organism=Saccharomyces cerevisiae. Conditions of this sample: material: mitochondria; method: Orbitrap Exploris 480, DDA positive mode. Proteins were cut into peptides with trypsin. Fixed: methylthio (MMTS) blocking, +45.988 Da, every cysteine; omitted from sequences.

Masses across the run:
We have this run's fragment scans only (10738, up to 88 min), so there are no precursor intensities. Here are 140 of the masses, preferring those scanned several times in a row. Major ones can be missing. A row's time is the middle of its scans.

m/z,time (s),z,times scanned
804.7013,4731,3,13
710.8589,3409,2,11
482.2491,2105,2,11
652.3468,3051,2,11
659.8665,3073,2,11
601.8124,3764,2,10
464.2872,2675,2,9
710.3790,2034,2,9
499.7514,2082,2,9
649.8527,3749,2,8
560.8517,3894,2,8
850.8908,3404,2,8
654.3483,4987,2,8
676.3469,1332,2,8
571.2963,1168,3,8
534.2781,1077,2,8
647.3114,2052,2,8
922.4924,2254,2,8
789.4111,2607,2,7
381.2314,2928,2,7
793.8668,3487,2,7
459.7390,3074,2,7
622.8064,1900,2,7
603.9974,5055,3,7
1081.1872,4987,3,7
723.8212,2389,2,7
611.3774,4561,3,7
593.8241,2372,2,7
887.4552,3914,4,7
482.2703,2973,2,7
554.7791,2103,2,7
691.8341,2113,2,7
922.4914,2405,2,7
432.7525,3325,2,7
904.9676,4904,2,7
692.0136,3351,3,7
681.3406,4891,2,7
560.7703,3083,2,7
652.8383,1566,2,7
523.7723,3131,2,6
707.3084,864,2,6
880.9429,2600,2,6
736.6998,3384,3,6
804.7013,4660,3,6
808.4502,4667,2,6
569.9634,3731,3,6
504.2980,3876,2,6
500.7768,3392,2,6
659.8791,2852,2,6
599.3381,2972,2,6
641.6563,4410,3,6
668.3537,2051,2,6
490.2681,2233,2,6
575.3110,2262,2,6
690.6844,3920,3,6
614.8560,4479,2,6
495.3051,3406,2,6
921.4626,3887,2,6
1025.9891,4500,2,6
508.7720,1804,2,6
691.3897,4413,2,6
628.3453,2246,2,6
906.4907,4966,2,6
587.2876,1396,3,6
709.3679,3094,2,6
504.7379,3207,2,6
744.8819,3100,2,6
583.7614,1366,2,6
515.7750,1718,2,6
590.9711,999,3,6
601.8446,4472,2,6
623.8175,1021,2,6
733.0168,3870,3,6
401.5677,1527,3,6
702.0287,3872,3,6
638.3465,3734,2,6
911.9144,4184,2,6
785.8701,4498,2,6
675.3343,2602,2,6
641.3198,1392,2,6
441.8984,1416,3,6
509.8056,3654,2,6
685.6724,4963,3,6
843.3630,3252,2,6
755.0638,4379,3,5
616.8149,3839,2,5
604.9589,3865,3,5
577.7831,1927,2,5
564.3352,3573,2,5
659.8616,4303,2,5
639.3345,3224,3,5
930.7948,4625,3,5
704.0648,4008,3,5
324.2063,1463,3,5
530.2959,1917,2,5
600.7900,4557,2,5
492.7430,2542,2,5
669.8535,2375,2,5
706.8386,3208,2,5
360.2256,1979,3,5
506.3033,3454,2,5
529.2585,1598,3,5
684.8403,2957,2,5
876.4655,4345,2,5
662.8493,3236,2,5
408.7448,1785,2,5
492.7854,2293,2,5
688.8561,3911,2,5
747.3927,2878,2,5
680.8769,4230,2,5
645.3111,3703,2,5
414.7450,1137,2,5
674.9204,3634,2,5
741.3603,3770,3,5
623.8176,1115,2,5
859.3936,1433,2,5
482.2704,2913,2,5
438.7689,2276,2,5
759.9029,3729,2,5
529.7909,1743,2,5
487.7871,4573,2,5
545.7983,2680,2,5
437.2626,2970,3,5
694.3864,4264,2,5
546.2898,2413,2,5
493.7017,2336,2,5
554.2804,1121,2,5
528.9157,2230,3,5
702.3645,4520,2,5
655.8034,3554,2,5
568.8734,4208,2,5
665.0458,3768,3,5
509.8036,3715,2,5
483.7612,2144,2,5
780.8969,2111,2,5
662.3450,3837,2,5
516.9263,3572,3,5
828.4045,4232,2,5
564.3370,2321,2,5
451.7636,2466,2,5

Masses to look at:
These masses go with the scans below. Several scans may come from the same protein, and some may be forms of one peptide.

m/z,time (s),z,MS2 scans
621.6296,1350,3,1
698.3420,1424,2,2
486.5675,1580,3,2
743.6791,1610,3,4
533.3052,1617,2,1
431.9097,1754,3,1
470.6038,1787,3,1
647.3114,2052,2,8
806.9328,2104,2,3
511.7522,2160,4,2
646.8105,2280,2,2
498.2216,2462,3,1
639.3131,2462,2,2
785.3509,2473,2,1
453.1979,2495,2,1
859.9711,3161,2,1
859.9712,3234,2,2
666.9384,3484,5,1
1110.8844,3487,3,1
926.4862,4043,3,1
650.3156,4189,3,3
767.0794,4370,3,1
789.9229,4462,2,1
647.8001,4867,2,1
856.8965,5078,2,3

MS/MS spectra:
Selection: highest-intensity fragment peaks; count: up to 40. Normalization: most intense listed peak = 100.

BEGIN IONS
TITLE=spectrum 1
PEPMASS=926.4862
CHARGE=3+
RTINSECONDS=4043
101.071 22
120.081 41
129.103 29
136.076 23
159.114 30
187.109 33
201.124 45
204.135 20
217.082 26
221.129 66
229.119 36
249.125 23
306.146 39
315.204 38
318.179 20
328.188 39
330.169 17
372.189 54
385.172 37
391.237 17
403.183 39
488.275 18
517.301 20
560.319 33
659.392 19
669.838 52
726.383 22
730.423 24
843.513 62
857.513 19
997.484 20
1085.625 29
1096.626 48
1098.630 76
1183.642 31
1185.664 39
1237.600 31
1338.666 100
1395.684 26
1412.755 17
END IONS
Fragment assignments:
y3 +PAK 315.204
y5 +TT 517.301
y8 +NLI 857.513
y10 +DL 1085.625
b2 +TF 249.125
b3 +G 306.146
y1-H2O 129.103
y2-NH3 201.124
a2 221.129
Imm-F 120.081
Imm-Y 136.076
Candidates:
- TFGIYDKPSDLNNNLDLNLITTPAK: 0.90

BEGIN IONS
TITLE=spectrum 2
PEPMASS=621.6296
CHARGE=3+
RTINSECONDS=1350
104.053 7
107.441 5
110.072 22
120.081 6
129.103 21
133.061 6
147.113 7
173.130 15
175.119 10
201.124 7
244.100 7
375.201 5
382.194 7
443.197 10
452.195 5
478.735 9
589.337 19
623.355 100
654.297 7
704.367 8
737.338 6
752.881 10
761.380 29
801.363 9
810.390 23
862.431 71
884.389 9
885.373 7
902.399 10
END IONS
Fragment assignments:
y1 +R 175.119
y3 +AE 375.201
y5 +TL 589.337
y6 +D 704.367
y7 +G 761.380
y8 +T 862.431
b3 +MLH 382.194
b6 +GNT 654.297
b8 +M(ox)T 902.399
y15-NH3 2+ 801.363
b8-H2O 884.389
b8-NH3 885.373
int. TV-CO 173.130
int. TV 201.124
Imm-M 104.053
Imm-H 110.072
Candidates:
- MLHGNTM(ox)TVTGDTLAER: 0.90
- M(ox)LHGNTMTVTGDTLAER: 0.10
The fragments leave the site open.

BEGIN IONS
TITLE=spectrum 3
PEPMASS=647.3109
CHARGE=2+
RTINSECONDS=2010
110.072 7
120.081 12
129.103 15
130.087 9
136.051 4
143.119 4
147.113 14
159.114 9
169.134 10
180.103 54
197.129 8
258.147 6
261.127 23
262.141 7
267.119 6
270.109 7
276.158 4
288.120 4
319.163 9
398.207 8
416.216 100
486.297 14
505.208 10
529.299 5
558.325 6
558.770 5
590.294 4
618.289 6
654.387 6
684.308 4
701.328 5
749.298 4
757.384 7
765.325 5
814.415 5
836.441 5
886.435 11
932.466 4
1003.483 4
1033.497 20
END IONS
Fragment assignments:
y1 +K 147.113
y2 +D 262.141
y3 +G 319.163
y4 +P 416.216
y5 +I 529.299
y7 +NN 757.384
y8 +E 886.435
y9 +F 1033.497
b2 +IM(ox) 261.127
b6 765.325
y1-H2O 129.103
y1-NH3 130.087
y4-H2O 398.207
b2-CH4SO 197.129
b6-CH4SO 701.328
b7-CH4SO 814.415
int. PGD 270.109
int. FENN 505.208
Imm-F 120.081
Candidates:
- IM(ox)FENNIPGDK: 0.99

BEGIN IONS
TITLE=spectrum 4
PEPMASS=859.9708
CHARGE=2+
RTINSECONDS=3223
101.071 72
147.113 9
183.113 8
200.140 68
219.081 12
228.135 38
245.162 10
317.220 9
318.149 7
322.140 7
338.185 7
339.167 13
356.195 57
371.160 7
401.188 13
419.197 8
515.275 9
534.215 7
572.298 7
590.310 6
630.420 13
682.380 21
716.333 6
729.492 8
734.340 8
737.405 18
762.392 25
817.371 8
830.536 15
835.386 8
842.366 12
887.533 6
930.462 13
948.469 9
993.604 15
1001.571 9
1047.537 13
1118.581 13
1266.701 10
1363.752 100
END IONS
Fragment assignments:
y8 887.533
y9 +N 1001.571
Imm-Q 101.071
Candidates:
- VVDYQLNGTQTLLVR: 0.60

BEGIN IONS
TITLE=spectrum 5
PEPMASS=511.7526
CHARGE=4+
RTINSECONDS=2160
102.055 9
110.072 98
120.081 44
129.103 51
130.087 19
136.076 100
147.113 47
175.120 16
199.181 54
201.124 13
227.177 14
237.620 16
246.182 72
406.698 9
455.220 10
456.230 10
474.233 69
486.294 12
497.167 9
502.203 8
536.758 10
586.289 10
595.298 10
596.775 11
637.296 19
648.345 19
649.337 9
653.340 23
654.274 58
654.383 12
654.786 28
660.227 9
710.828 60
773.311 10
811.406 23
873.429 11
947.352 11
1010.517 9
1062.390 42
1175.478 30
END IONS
Fragment assignments:
y1 +R 175.120
y4 +PSD 474.233
y4 2+ 237.620
y5 +Y 637.296
y7 +VH 873.429
y14 3+ 595.298
b7 2+ 455.220
b8 2+ +Y 536.758
b9 2+ +V 586.289
Imm-H 110.072
Imm-F 120.081
Imm-Y 136.076
Candidates:
- YPHFQVHYVVHYPSDR: 0.90

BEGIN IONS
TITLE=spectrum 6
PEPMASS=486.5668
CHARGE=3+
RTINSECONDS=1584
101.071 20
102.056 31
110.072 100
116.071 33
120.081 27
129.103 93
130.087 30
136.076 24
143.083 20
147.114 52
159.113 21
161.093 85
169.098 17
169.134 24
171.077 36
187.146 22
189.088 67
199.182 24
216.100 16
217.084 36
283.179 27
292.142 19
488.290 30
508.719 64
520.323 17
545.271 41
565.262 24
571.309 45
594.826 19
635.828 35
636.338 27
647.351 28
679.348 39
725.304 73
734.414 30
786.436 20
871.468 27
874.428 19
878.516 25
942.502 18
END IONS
Fragment assignments:
y1 +K 147.114
y3 2+ +SS 161.093
y7 725.304
y10 2+ +PGH 508.719
y11 2+ +L 565.262
b3 +GGT 216.100
y1-H2O 129.103
y1-NH3 130.087
int. PGH 292.142
Imm-H 110.072
Candidates:
- GGTILPGHPTCGSSK: 0.90

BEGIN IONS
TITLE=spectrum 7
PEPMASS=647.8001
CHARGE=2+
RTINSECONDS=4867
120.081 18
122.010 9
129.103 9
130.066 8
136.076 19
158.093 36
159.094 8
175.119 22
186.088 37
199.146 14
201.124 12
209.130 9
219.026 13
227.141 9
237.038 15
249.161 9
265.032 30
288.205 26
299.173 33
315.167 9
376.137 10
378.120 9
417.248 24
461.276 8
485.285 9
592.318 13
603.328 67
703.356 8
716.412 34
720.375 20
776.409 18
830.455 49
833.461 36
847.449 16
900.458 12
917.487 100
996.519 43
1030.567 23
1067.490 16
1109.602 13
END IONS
Fragment assignments:
y1 +R 175.119
y2 +I 288.205
y3 +E 417.248
y4 +W 603.328
y5 +L 716.412
y6 +N 830.455
y7 +S 917.487
y8 +L 1030.567
b2 +CD 265.032
b3 +L 378.120
y1-NH3 158.093
y7-NH3 900.458
a1 122.010
a2 237.038
int. LS 201.124
int. LSN 315.167
Imm-W 159.094
Candidates:
- CDLSNLWEIR: 0.99

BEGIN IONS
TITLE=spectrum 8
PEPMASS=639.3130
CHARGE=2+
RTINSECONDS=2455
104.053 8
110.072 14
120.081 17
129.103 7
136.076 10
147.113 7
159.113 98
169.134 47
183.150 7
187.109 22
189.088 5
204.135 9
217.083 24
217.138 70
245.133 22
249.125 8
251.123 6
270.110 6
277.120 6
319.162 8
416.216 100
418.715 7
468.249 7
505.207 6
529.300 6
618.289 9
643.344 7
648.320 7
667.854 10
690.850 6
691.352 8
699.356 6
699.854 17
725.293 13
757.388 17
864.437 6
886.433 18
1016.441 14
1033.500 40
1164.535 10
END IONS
Against scan 3, this peptide measures about 16.00 Da lighter. Recurring here: that scan's y1, y3, y4, y5, y7, y8 and y9. Shifted by that mass: scan 3's b2 to 245.133.
Fragment assignments:
y1 +K 147.113
y3 +GD 319.162
y4 +P 416.216
y5 +I 529.300
y6 +N 643.344
y7 +N 757.388
y8 +E 886.433
y9 +F 1033.500
y10 +M 1164.535
b2 +IM 245.133
y1-H2O 129.103
a2 217.138
int. FE-CO 249.125
int. PGD 270.110
int. FE 277.120
int. FENN 505.207
Imm-M 104.053
Imm-F 120.081
Candidates:
- IMFENNIPGDK: 0.99

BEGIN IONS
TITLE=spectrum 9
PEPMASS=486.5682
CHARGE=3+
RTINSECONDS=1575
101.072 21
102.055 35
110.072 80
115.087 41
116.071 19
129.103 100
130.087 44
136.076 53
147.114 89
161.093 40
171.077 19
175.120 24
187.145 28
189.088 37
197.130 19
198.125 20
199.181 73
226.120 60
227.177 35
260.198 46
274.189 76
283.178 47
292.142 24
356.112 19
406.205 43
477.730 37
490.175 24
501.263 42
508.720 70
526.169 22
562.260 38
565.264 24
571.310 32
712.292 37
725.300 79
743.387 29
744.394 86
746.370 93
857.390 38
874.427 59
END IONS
The same precursor as scan 6 and at about the same time. Recurring here: scan 6's y1, y3 2+, y7, y10 2+ and y11 2+.
Fragment assignments:
y1 +K 147.114
y3 2+ +SS 161.093
y7 725.300
y10 2+ +PGH 508.720
y11 2+ +L 565.264
y1-H2O 129.103
y1-NH3 130.087
int. PGH 292.142
Imm-H 110.072
Candidates:
- GGTILPGHPTCGSSK: 0.85

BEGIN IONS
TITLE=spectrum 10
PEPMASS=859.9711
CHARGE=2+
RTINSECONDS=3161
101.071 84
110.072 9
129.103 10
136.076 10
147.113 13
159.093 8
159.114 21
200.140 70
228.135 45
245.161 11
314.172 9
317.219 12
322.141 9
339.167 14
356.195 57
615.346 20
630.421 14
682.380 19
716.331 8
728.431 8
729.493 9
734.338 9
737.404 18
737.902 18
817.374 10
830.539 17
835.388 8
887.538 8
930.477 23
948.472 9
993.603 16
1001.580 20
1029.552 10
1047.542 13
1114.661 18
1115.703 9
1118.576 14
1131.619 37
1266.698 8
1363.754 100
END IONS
Fragment assignments:
y8 887.538
y9 +N 1001.580
y10 +L 1114.661
b3 +VVD 314.172
Imm-Q 101.071
Imm-Y 136.076
Candidates:
- VVDYQLNGTQTLLVR: 0.90

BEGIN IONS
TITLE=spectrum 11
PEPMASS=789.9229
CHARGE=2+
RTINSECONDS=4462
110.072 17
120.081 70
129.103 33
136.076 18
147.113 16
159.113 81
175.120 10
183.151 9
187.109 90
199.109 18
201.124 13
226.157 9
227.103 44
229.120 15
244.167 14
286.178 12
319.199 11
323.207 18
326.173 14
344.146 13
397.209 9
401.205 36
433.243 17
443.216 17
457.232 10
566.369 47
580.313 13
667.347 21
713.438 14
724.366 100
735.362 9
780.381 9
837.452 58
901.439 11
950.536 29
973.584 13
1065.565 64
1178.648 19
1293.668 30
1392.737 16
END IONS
Fragment assignments:
y1 +K 147.113
y3 +TA 319.199
y4 +N 433.243
y5 +F 580.313
y6 +S 667.347
y7 +G 724.366
y8 +L 837.452
y9 +L 950.536
y10 +D 1065.565
y11 +I 1178.648
y12 +D 1293.668
y13 +V 1392.737
b2 +SV 187.109
b3 +V 286.178
b4 +D 401.205
y1-H2O 129.103
y2-NH3 201.124
a2 159.113
int. DI 229.120
int. DID 344.146
int. VDID 443.216
int. DIDL 457.232
Imm-F 120.081
Candidates:
- SVVDIDLLGSFNTAK: 0.99

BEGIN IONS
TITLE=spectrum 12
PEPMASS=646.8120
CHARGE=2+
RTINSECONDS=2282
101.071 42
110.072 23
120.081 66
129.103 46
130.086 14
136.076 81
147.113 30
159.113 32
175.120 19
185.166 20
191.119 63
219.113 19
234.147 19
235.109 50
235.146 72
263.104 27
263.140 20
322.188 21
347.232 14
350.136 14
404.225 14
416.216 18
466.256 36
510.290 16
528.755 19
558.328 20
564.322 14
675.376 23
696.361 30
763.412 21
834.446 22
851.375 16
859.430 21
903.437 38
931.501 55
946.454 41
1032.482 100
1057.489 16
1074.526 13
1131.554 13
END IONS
Fragment assignments:
y1 +K 147.113
y2 +S 234.147
y3 +I 347.232
y4 +Y 510.290
y6 +GE 696.361
y7 +Y 859.430
y8 +S 946.454
y9 +Q 1074.526
b2 +AF 219.113
y1-H2O 129.103
y1-NH3 130.086
y9-NH3 1057.489
y9-H2O 2+ 528.755
a2 191.119
int. YGE 350.136
Imm-Q 101.071
Imm-F 120.081
Imm-Y 136.076
Candidates:
- AFQSYGEYISK: 0.99

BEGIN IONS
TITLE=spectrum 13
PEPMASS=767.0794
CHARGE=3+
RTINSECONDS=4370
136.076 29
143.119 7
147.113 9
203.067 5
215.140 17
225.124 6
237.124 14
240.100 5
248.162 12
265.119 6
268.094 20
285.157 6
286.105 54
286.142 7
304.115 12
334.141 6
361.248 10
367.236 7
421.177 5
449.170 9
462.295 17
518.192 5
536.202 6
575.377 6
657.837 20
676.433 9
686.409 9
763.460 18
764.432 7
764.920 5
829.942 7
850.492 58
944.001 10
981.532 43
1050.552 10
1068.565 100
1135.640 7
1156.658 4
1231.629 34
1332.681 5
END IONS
Fragment assignments:
y1 +K 147.113
y6 686.409
y10 1156.658
y14 2+ 764.432
y15 2+ +M 829.942
y17 2+ +DL 944.001
b2-H2O 225.124
a2 215.140
int. GID 286.142
Candidates:
- ELGIDLMNSGLDINKPSELLK: 0.90

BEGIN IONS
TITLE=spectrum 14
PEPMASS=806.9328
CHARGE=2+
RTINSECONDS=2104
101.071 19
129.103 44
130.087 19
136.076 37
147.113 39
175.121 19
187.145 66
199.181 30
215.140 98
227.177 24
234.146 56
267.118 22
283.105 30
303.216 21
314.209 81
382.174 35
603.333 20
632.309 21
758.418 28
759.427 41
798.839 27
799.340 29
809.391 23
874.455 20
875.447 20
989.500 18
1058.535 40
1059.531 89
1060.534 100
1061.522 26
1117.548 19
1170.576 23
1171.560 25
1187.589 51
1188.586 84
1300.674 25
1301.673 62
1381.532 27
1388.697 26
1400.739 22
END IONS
Fragment assignments:
y1 +R 175.121
b7 875.447
Imm-Q 101.071
Imm-Y 136.076
Candidates:
- LQELDYIHLNAQR: 0.50
- QLESM(ox)IRLAEAHAK: 0.05
Another sequence also explains some of the peaks.

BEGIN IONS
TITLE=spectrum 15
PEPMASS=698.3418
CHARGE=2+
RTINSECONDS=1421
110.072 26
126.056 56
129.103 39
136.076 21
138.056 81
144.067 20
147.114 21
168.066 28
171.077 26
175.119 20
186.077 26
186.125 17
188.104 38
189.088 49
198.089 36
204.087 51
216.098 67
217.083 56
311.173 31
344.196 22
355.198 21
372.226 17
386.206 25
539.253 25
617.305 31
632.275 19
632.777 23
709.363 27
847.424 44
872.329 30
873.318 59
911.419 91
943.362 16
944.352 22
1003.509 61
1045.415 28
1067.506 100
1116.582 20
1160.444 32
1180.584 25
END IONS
Fragment assignments:
y1 +K 147.114
y5 539.253
y7 +GI 709.363
y9 +SD 911.419
y11 +GV 1067.506
y12 +I 1180.584
b2 +NT 216.098
b4 +IG 386.206
y1-H2O 129.103
y9-CH4SO 847.424
y11-CH4SO 1003.509
b2-H2O 198.089
b3-H2O 311.173
a2 188.104
Candidates:
- NTIGVSDGISM(ox)GTK: 0.99

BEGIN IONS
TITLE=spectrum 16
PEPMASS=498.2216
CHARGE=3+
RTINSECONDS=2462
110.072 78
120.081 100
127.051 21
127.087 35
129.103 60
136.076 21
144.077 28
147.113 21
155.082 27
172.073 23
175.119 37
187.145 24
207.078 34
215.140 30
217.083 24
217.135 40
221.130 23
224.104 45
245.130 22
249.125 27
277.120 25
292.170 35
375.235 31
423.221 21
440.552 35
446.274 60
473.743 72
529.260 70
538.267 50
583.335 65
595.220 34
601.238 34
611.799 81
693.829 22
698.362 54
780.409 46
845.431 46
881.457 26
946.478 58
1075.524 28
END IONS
Fragment assignments:
y1 +K 147.113
y5 595.220
b5 601.238
y1-H2O 129.103
Imm-H 110.072
Imm-Y 136.076
Candidates:
- HYDANIAIPSCDK: 0.40

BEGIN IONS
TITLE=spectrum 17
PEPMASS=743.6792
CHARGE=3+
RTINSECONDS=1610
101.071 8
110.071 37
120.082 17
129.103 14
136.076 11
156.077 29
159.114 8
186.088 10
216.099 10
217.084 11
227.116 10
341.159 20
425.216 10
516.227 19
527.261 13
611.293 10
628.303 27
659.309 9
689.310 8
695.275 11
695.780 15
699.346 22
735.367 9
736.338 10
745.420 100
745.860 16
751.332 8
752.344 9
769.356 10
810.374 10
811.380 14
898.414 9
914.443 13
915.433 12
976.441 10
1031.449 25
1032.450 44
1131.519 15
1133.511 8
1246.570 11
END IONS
Fragment assignments:
y1 +H 156.077
y2 +A 227.116
y3 +N 341.159
y5 +SV 527.261
y6 +T 628.303
y7 +A 699.346
y9 +SQ 914.443
b4 425.216
b8 769.356
b10 +FD 1031.449
b10 2+ 516.227
y8-NH3 810.374
b8-H2O 751.332
b9-H2O 898.414
int. NA 186.088
int. SQ 216.099
Imm-Q 101.071
Imm-H 110.071
Imm-F 120.082
Candidates:
- STVHGEGTFDVNASQATSVNAH: 0.90

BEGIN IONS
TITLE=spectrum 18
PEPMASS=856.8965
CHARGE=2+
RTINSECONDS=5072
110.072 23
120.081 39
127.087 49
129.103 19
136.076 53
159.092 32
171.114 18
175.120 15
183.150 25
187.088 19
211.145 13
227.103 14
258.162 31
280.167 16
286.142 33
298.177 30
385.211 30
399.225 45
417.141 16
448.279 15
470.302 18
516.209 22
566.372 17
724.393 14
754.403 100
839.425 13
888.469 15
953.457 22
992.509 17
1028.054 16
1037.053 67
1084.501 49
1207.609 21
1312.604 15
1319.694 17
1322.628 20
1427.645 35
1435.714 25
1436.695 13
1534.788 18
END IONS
Fragment assignments:
y4 448.279
y6 +FE 724.393
y7 +D 839.425
y8 +N 953.457
y9 +M 1084.501
y11 +DI 1312.604
y12 +D 1427.645
b4 516.209
y1-H2O 129.103
a2 258.162
int. WDD 417.141
Imm-F 120.081
Imm-W 159.092
Candidates:
- VWDDIMNDFESTIK: 0.99

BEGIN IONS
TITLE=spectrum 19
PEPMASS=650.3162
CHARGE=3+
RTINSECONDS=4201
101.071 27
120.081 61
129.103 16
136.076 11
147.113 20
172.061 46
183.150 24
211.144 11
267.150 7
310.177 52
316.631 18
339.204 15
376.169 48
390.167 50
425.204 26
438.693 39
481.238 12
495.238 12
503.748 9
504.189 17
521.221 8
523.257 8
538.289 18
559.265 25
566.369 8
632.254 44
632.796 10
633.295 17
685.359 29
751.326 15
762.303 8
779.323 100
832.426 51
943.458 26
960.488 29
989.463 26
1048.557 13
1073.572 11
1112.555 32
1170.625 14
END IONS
Fragment assignments:
y1 +K 147.113
y2 +Y 310.177
y3 +D 425.204
y4 +I 538.289
y5 +F 685.359
y6 +F 832.426
y7 +Q 960.488
y8 +L 1073.572
y9 +P 1170.625
b6 632.254
b6 2+ 316.631
b7 +F 779.323
b7 2+ 390.167
b8 2+ +P 438.693
b9 +L 989.463
b9 2+ 495.238
b10 2+ +Q 559.265
b11 2+ +F 632.796
y1-H2O 129.103
y7-NH3 943.458
b7-NH3 762.303
a7 751.326
int. PL-CO 183.150
int. PL 211.144
int. PLQ 339.204
int. FFID 523.257
Imm-Q 101.071
Imm-F 120.081
Imm-Y 136.076
Candidates:
- DGGHHQFPLQFFIDYK: 0.99

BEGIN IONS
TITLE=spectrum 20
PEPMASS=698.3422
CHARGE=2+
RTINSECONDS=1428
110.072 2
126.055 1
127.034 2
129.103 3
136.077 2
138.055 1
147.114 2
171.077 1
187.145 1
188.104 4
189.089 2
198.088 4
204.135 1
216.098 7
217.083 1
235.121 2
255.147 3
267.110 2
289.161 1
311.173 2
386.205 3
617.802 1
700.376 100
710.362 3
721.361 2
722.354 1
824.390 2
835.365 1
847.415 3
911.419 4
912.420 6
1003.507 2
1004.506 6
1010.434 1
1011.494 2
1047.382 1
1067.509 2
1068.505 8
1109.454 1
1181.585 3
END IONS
The same precursor as scan 15 and at about the same time. Recurring here: scan 15's b2, b4, y1, y9 and y11.
Fragment assignments:
y1 +K 147.114
y8 824.390
y9 +S 911.419
y11 +GV 1067.509
b2 +NT 216.098
b4 +IG 386.205
y1-H2O 129.103
y9-CH4SO 847.415
y11-CH4SO 1003.507
b2-H2O 198.088
b3-H2O 311.173
a2 188.104
Candidates:
- NTIGVSDGISM(ox)GTK: 0.90

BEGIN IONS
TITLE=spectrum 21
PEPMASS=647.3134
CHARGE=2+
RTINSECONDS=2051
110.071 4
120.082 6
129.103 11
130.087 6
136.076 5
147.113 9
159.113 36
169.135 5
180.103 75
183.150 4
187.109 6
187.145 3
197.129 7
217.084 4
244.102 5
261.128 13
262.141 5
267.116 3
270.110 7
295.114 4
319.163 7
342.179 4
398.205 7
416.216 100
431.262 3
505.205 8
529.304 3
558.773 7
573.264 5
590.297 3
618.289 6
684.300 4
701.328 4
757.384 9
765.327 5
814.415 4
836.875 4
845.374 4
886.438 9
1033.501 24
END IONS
The same precursor as scan 3. Shared peaks include scan 3's y1, y2, y3, y4, y5, y7, y8 and y9.
Fragment assignments:
y1 +K 147.113
y2 +D 262.141
y3 +G 319.163
y4 +P 416.216
y5 +I 529.304
y7 +NN 757.384
y8 +E 886.438
y9 +F 1033.501
b2 +IM(ox) 261.128
b6 765.327
y1-H2O 129.103
y1-NH3 130.087
y4-H2O 398.205
b2-CH4SO 197.129
b6-CH4SO 701.328
b7-CH4SO 814.415
int. M(ox)F-CO 267.116
int. PGD 270.110
int. M(ox)F 295.114
int. NNI 342.179
int. FENN 505.205
Imm-F 120.082
Candidates:
- IM(ox)FENNIPGDK: 0.99

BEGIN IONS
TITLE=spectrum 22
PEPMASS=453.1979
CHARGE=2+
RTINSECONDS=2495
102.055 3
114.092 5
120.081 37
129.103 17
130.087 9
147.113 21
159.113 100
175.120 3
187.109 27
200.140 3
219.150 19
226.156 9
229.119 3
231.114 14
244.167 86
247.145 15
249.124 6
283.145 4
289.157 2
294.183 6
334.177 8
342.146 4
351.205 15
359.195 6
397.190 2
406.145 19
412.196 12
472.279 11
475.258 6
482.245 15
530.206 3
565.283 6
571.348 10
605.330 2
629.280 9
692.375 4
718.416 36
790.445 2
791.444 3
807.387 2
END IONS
Fragment assignments:
y1 +K 147.113
y2 +F 294.183
y3 +G 351.205
y4 +M 482.245
y5 +M(ox) 629.280
y1-H2O 129.103
y1-NH3 130.087
y3-NH3 334.177
y5-CH4SO 565.283
b3-H2O 406.145
a1 102.055
a2 249.124
Imm-F 120.081
Candidates:
- EFM(ox)MGFK: 0.99

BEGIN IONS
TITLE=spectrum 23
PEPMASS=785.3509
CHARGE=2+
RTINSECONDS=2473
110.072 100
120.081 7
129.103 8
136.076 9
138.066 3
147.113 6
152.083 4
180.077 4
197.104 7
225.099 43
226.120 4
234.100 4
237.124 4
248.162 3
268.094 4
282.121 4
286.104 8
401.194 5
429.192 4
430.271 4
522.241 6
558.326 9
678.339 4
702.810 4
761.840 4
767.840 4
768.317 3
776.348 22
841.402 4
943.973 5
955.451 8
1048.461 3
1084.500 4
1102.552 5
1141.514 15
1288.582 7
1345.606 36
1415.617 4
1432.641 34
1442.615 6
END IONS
Fragment assignments:
y4 522.241
y5 +R 678.339
y6 +Y 841.402
y7 +N 955.451
y8 +E 1084.500
y9 +G 1141.514
y10 +F 1288.582
y11 +G 1345.606
y12 +S 1432.641
b2 +HS 225.099
b3 +G 282.121
b4 +F 429.192
b9 1048.461
b12 2+ +PQM 702.810
y12-NH3 1415.617
a2 197.104
a4 401.194
parent-H2O 2+ 776.348
int. PQ 226.120
Imm-H 110.072
Imm-F 120.081
Imm-Y 136.076
Candidates:
- HSGFGENYRPQMF: 0.99

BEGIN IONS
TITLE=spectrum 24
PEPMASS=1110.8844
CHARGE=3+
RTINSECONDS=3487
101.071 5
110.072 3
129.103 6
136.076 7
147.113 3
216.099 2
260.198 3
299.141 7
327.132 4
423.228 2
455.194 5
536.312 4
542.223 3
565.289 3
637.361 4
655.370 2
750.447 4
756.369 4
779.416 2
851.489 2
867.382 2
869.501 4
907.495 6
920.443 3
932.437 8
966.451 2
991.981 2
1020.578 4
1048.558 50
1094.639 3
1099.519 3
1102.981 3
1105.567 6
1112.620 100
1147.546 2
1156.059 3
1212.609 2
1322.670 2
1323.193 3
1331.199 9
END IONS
Fragment assignments:
y1 +K 147.113
y2 +I 260.198
y8 907.495
y9 +L 1020.578
y23 2+ 1331.199
b2 +YY 327.132
b3 +Q 455.194
b4 +S 542.223
b12 2+ 756.369
b16 2+ 991.981
b18 2+ +NT 1099.519
b19 2+ +L 1156.059
b20 2+ +L 1212.609
y1-H2O 129.103
y23-NH3 2+ 1322.670
b9-NH3 1105.567
b19-NH3 2+ 1147.546
a2 299.141
Imm-Q 101.071
Imm-H 110.072
Imm-Y 136.076
Candidates:
- YYQSKPLIEHHDINEDNTLLGNYEALIK: 0.90

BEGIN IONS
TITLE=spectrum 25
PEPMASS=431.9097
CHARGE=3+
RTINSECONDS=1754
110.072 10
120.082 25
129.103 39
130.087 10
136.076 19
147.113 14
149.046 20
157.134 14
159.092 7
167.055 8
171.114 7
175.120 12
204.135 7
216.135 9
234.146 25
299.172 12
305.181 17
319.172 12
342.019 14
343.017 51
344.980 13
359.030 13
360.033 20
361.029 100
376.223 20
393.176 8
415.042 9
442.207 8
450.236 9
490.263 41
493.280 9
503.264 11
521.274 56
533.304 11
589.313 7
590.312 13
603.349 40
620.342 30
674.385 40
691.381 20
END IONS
Fragment assignments:
y1 +K 147.113
y2 +S 234.146
y3 +A 305.181
y4 +A 376.223
y5 +N 490.263
y6 +L 603.349
y7 +A 674.385
b2 +KS 216.135
b4 +SF 450.236
b5 +A 521.274
b6 +V 620.342
b7 +A 691.381
y1-H2O 129.103
y1-NH3 130.087
b5-H2O 503.264
a5 493.280
int. AV 171.114
int. ALN 299.172
int. SSFA 393.176
Imm-F 120.082
Candidates:
- KSSFAVALNAASK: 0.99

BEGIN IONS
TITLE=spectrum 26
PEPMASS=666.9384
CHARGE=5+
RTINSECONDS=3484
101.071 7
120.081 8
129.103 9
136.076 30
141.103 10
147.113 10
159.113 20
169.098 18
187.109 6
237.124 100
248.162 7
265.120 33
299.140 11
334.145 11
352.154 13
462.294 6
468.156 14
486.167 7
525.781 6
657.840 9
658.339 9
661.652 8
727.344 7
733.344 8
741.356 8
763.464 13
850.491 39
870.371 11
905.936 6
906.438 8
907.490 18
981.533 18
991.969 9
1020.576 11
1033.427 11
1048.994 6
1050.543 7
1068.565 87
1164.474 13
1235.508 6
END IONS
The same neutral mass as scan 24, in a different charge state and at about the same time. Shared peaks include that scan's b16 2+, y1, y8 and y9.
Fragment assignments:
y1 +K 147.113
y8 907.490
y9 +L 1020.576
b16 2+ 991.969
b16 3+ 661.652
b17 2+ +N 1048.994
b18 3+ +T 733.344
y1-H2O 129.103
a2 299.140
Imm-Q 101.071
Imm-Y 136.076
Candidates:
- YYQSKPLIEHHDINEDNTLLGNYEALIK: 0.60

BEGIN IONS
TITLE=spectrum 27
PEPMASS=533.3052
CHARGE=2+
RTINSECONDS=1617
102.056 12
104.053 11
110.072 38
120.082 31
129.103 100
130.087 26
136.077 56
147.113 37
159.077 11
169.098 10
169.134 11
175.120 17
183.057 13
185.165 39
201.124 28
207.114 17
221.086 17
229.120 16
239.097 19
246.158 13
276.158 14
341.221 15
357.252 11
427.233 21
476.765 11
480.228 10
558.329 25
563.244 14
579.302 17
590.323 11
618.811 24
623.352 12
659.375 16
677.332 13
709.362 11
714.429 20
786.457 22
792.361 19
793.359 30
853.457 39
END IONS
Fragment assignments:
y1 +K 147.113
y3 +PL 357.252
y6 +NST 659.375
y8 +GH 853.457
y8 2+ 427.233
y9 2+ +V 476.765
b7 709.362
y1-H2O 129.103
y1-NH3 130.087
a2 185.165
Imm-H 110.072
Candidates:
- IVGHNSTPLK: 0.99

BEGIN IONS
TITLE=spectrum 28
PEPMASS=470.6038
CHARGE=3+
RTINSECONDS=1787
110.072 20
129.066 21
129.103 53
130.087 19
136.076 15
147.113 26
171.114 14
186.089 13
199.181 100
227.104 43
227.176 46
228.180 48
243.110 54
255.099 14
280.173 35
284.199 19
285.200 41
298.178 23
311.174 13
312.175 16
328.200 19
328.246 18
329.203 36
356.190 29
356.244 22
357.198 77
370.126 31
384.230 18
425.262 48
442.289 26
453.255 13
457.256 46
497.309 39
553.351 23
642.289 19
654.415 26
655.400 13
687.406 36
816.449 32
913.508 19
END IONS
Fragment assignments:
y1 +K 147.113
y6 687.406
y7 +E 816.449
y8 +P 913.508
y8 2+ 457.256
b4 384.230
b5 +L 497.309
y1-H2O 129.103
y1-NH3 130.087
Candidates:
- KAPSLPEGQEIIK: 0.90

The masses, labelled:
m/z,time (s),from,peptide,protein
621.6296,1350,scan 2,MLHGNTM(ox)TVTGDTLAER (site uncertain),ILV3
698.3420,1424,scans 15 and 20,NTIGVSDGISM(ox)GTK,ILV3
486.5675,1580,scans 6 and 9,GGTILPGHPTCGSSK,ILV3
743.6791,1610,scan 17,STVHGEGTFDVNASQATSVNAH,AIM17
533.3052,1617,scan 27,IVGHNSTPLK,TUF1
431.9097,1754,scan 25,KSSFAVALNAASK,COQ1
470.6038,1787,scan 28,KAPSLPEGQEIIK,ILV3
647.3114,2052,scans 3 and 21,IM(ox)FENNIPGDK,MRP21
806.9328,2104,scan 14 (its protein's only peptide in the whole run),LQELDYIHLNAQR (uncertain),"FZO1, if the peptide is right (rests on one peptide)"
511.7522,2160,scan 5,YPHFQVHYVVHYPSDR,PGA3
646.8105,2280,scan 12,AFQSYGEYISK,ILV3
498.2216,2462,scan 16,HYDANIAIPSCDK (only a guess),"ILV3, if the peptide is right"
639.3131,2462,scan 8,IMFENNIPGDK,MRP21
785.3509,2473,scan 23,HSGFGENYRPQMF,TUF1
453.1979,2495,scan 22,EFM(ox)MGFK,MRP21
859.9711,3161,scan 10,VVDYQLNGTQTLLVR,MSK1
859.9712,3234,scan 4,VVDYQLNGTQTLLVR (uncertain),"MSK1, if the peptide is right"
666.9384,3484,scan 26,YYQSKPLIEHHDINEDNTLLGNYEALIK (uncertain),"AIM17, if the peptide is right"
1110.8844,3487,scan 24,YYQSKPLIEHHDINEDNTLLGNYEALIK,AIM17
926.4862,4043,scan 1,TFGIYDKPSDLNNNLDLNLITTPAK,AIM17
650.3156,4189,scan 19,DGGHHQFPLQFFIDYK,AIM17
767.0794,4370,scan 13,ELGIDLMNSGLDINKPSELLK,MSK1
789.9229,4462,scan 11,SVVDIDLLGSFNTAK,SPS19
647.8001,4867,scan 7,CDLSNLWEIR,PBR1
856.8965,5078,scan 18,VWDDIMNDFESTIK,SEY1

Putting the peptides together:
- Scans 1, 17, 19 and 24: 4 peptides of Probable oxidoreductase AIM17 (AIM17, P23180). These scans cover residues 111-126, 216-237, 317-344 and 357-381 of its 465 residues. Scan 26 may belong here too.
- Scans 2, 6, 9, 12, 15, 20 and 28: 5 peptides of Dihydroxy-acid dehydratase, mitochondrial (ILV3, P39522). These scans cover residues 96-109, 166-180, 190-200, 362-378 and 381-393 of its 585 residues. Scan 16 may belong here too.
- Scans 3, 8, 21 and 22: 2 peptides of Small ribosomal subunit protein bS21m (MRP21, P38175). These scans cover residues 123-133 and 157-163 of its 177 residues.
- Scans 10 and 13: 2 peptides of Lysine--tRNA ligase, mitochondrial (MSK1, P32048). These scans cover residues 216-230 and 388-408 of its 576 residues. Scan 4 may belong here too.
- Scans 23 and 27: 2 peptides of Elongation factor Tu, mitochondrial (TUF1, P02992). These scans cover residues 283-292 and 359-371 of its 437 residues.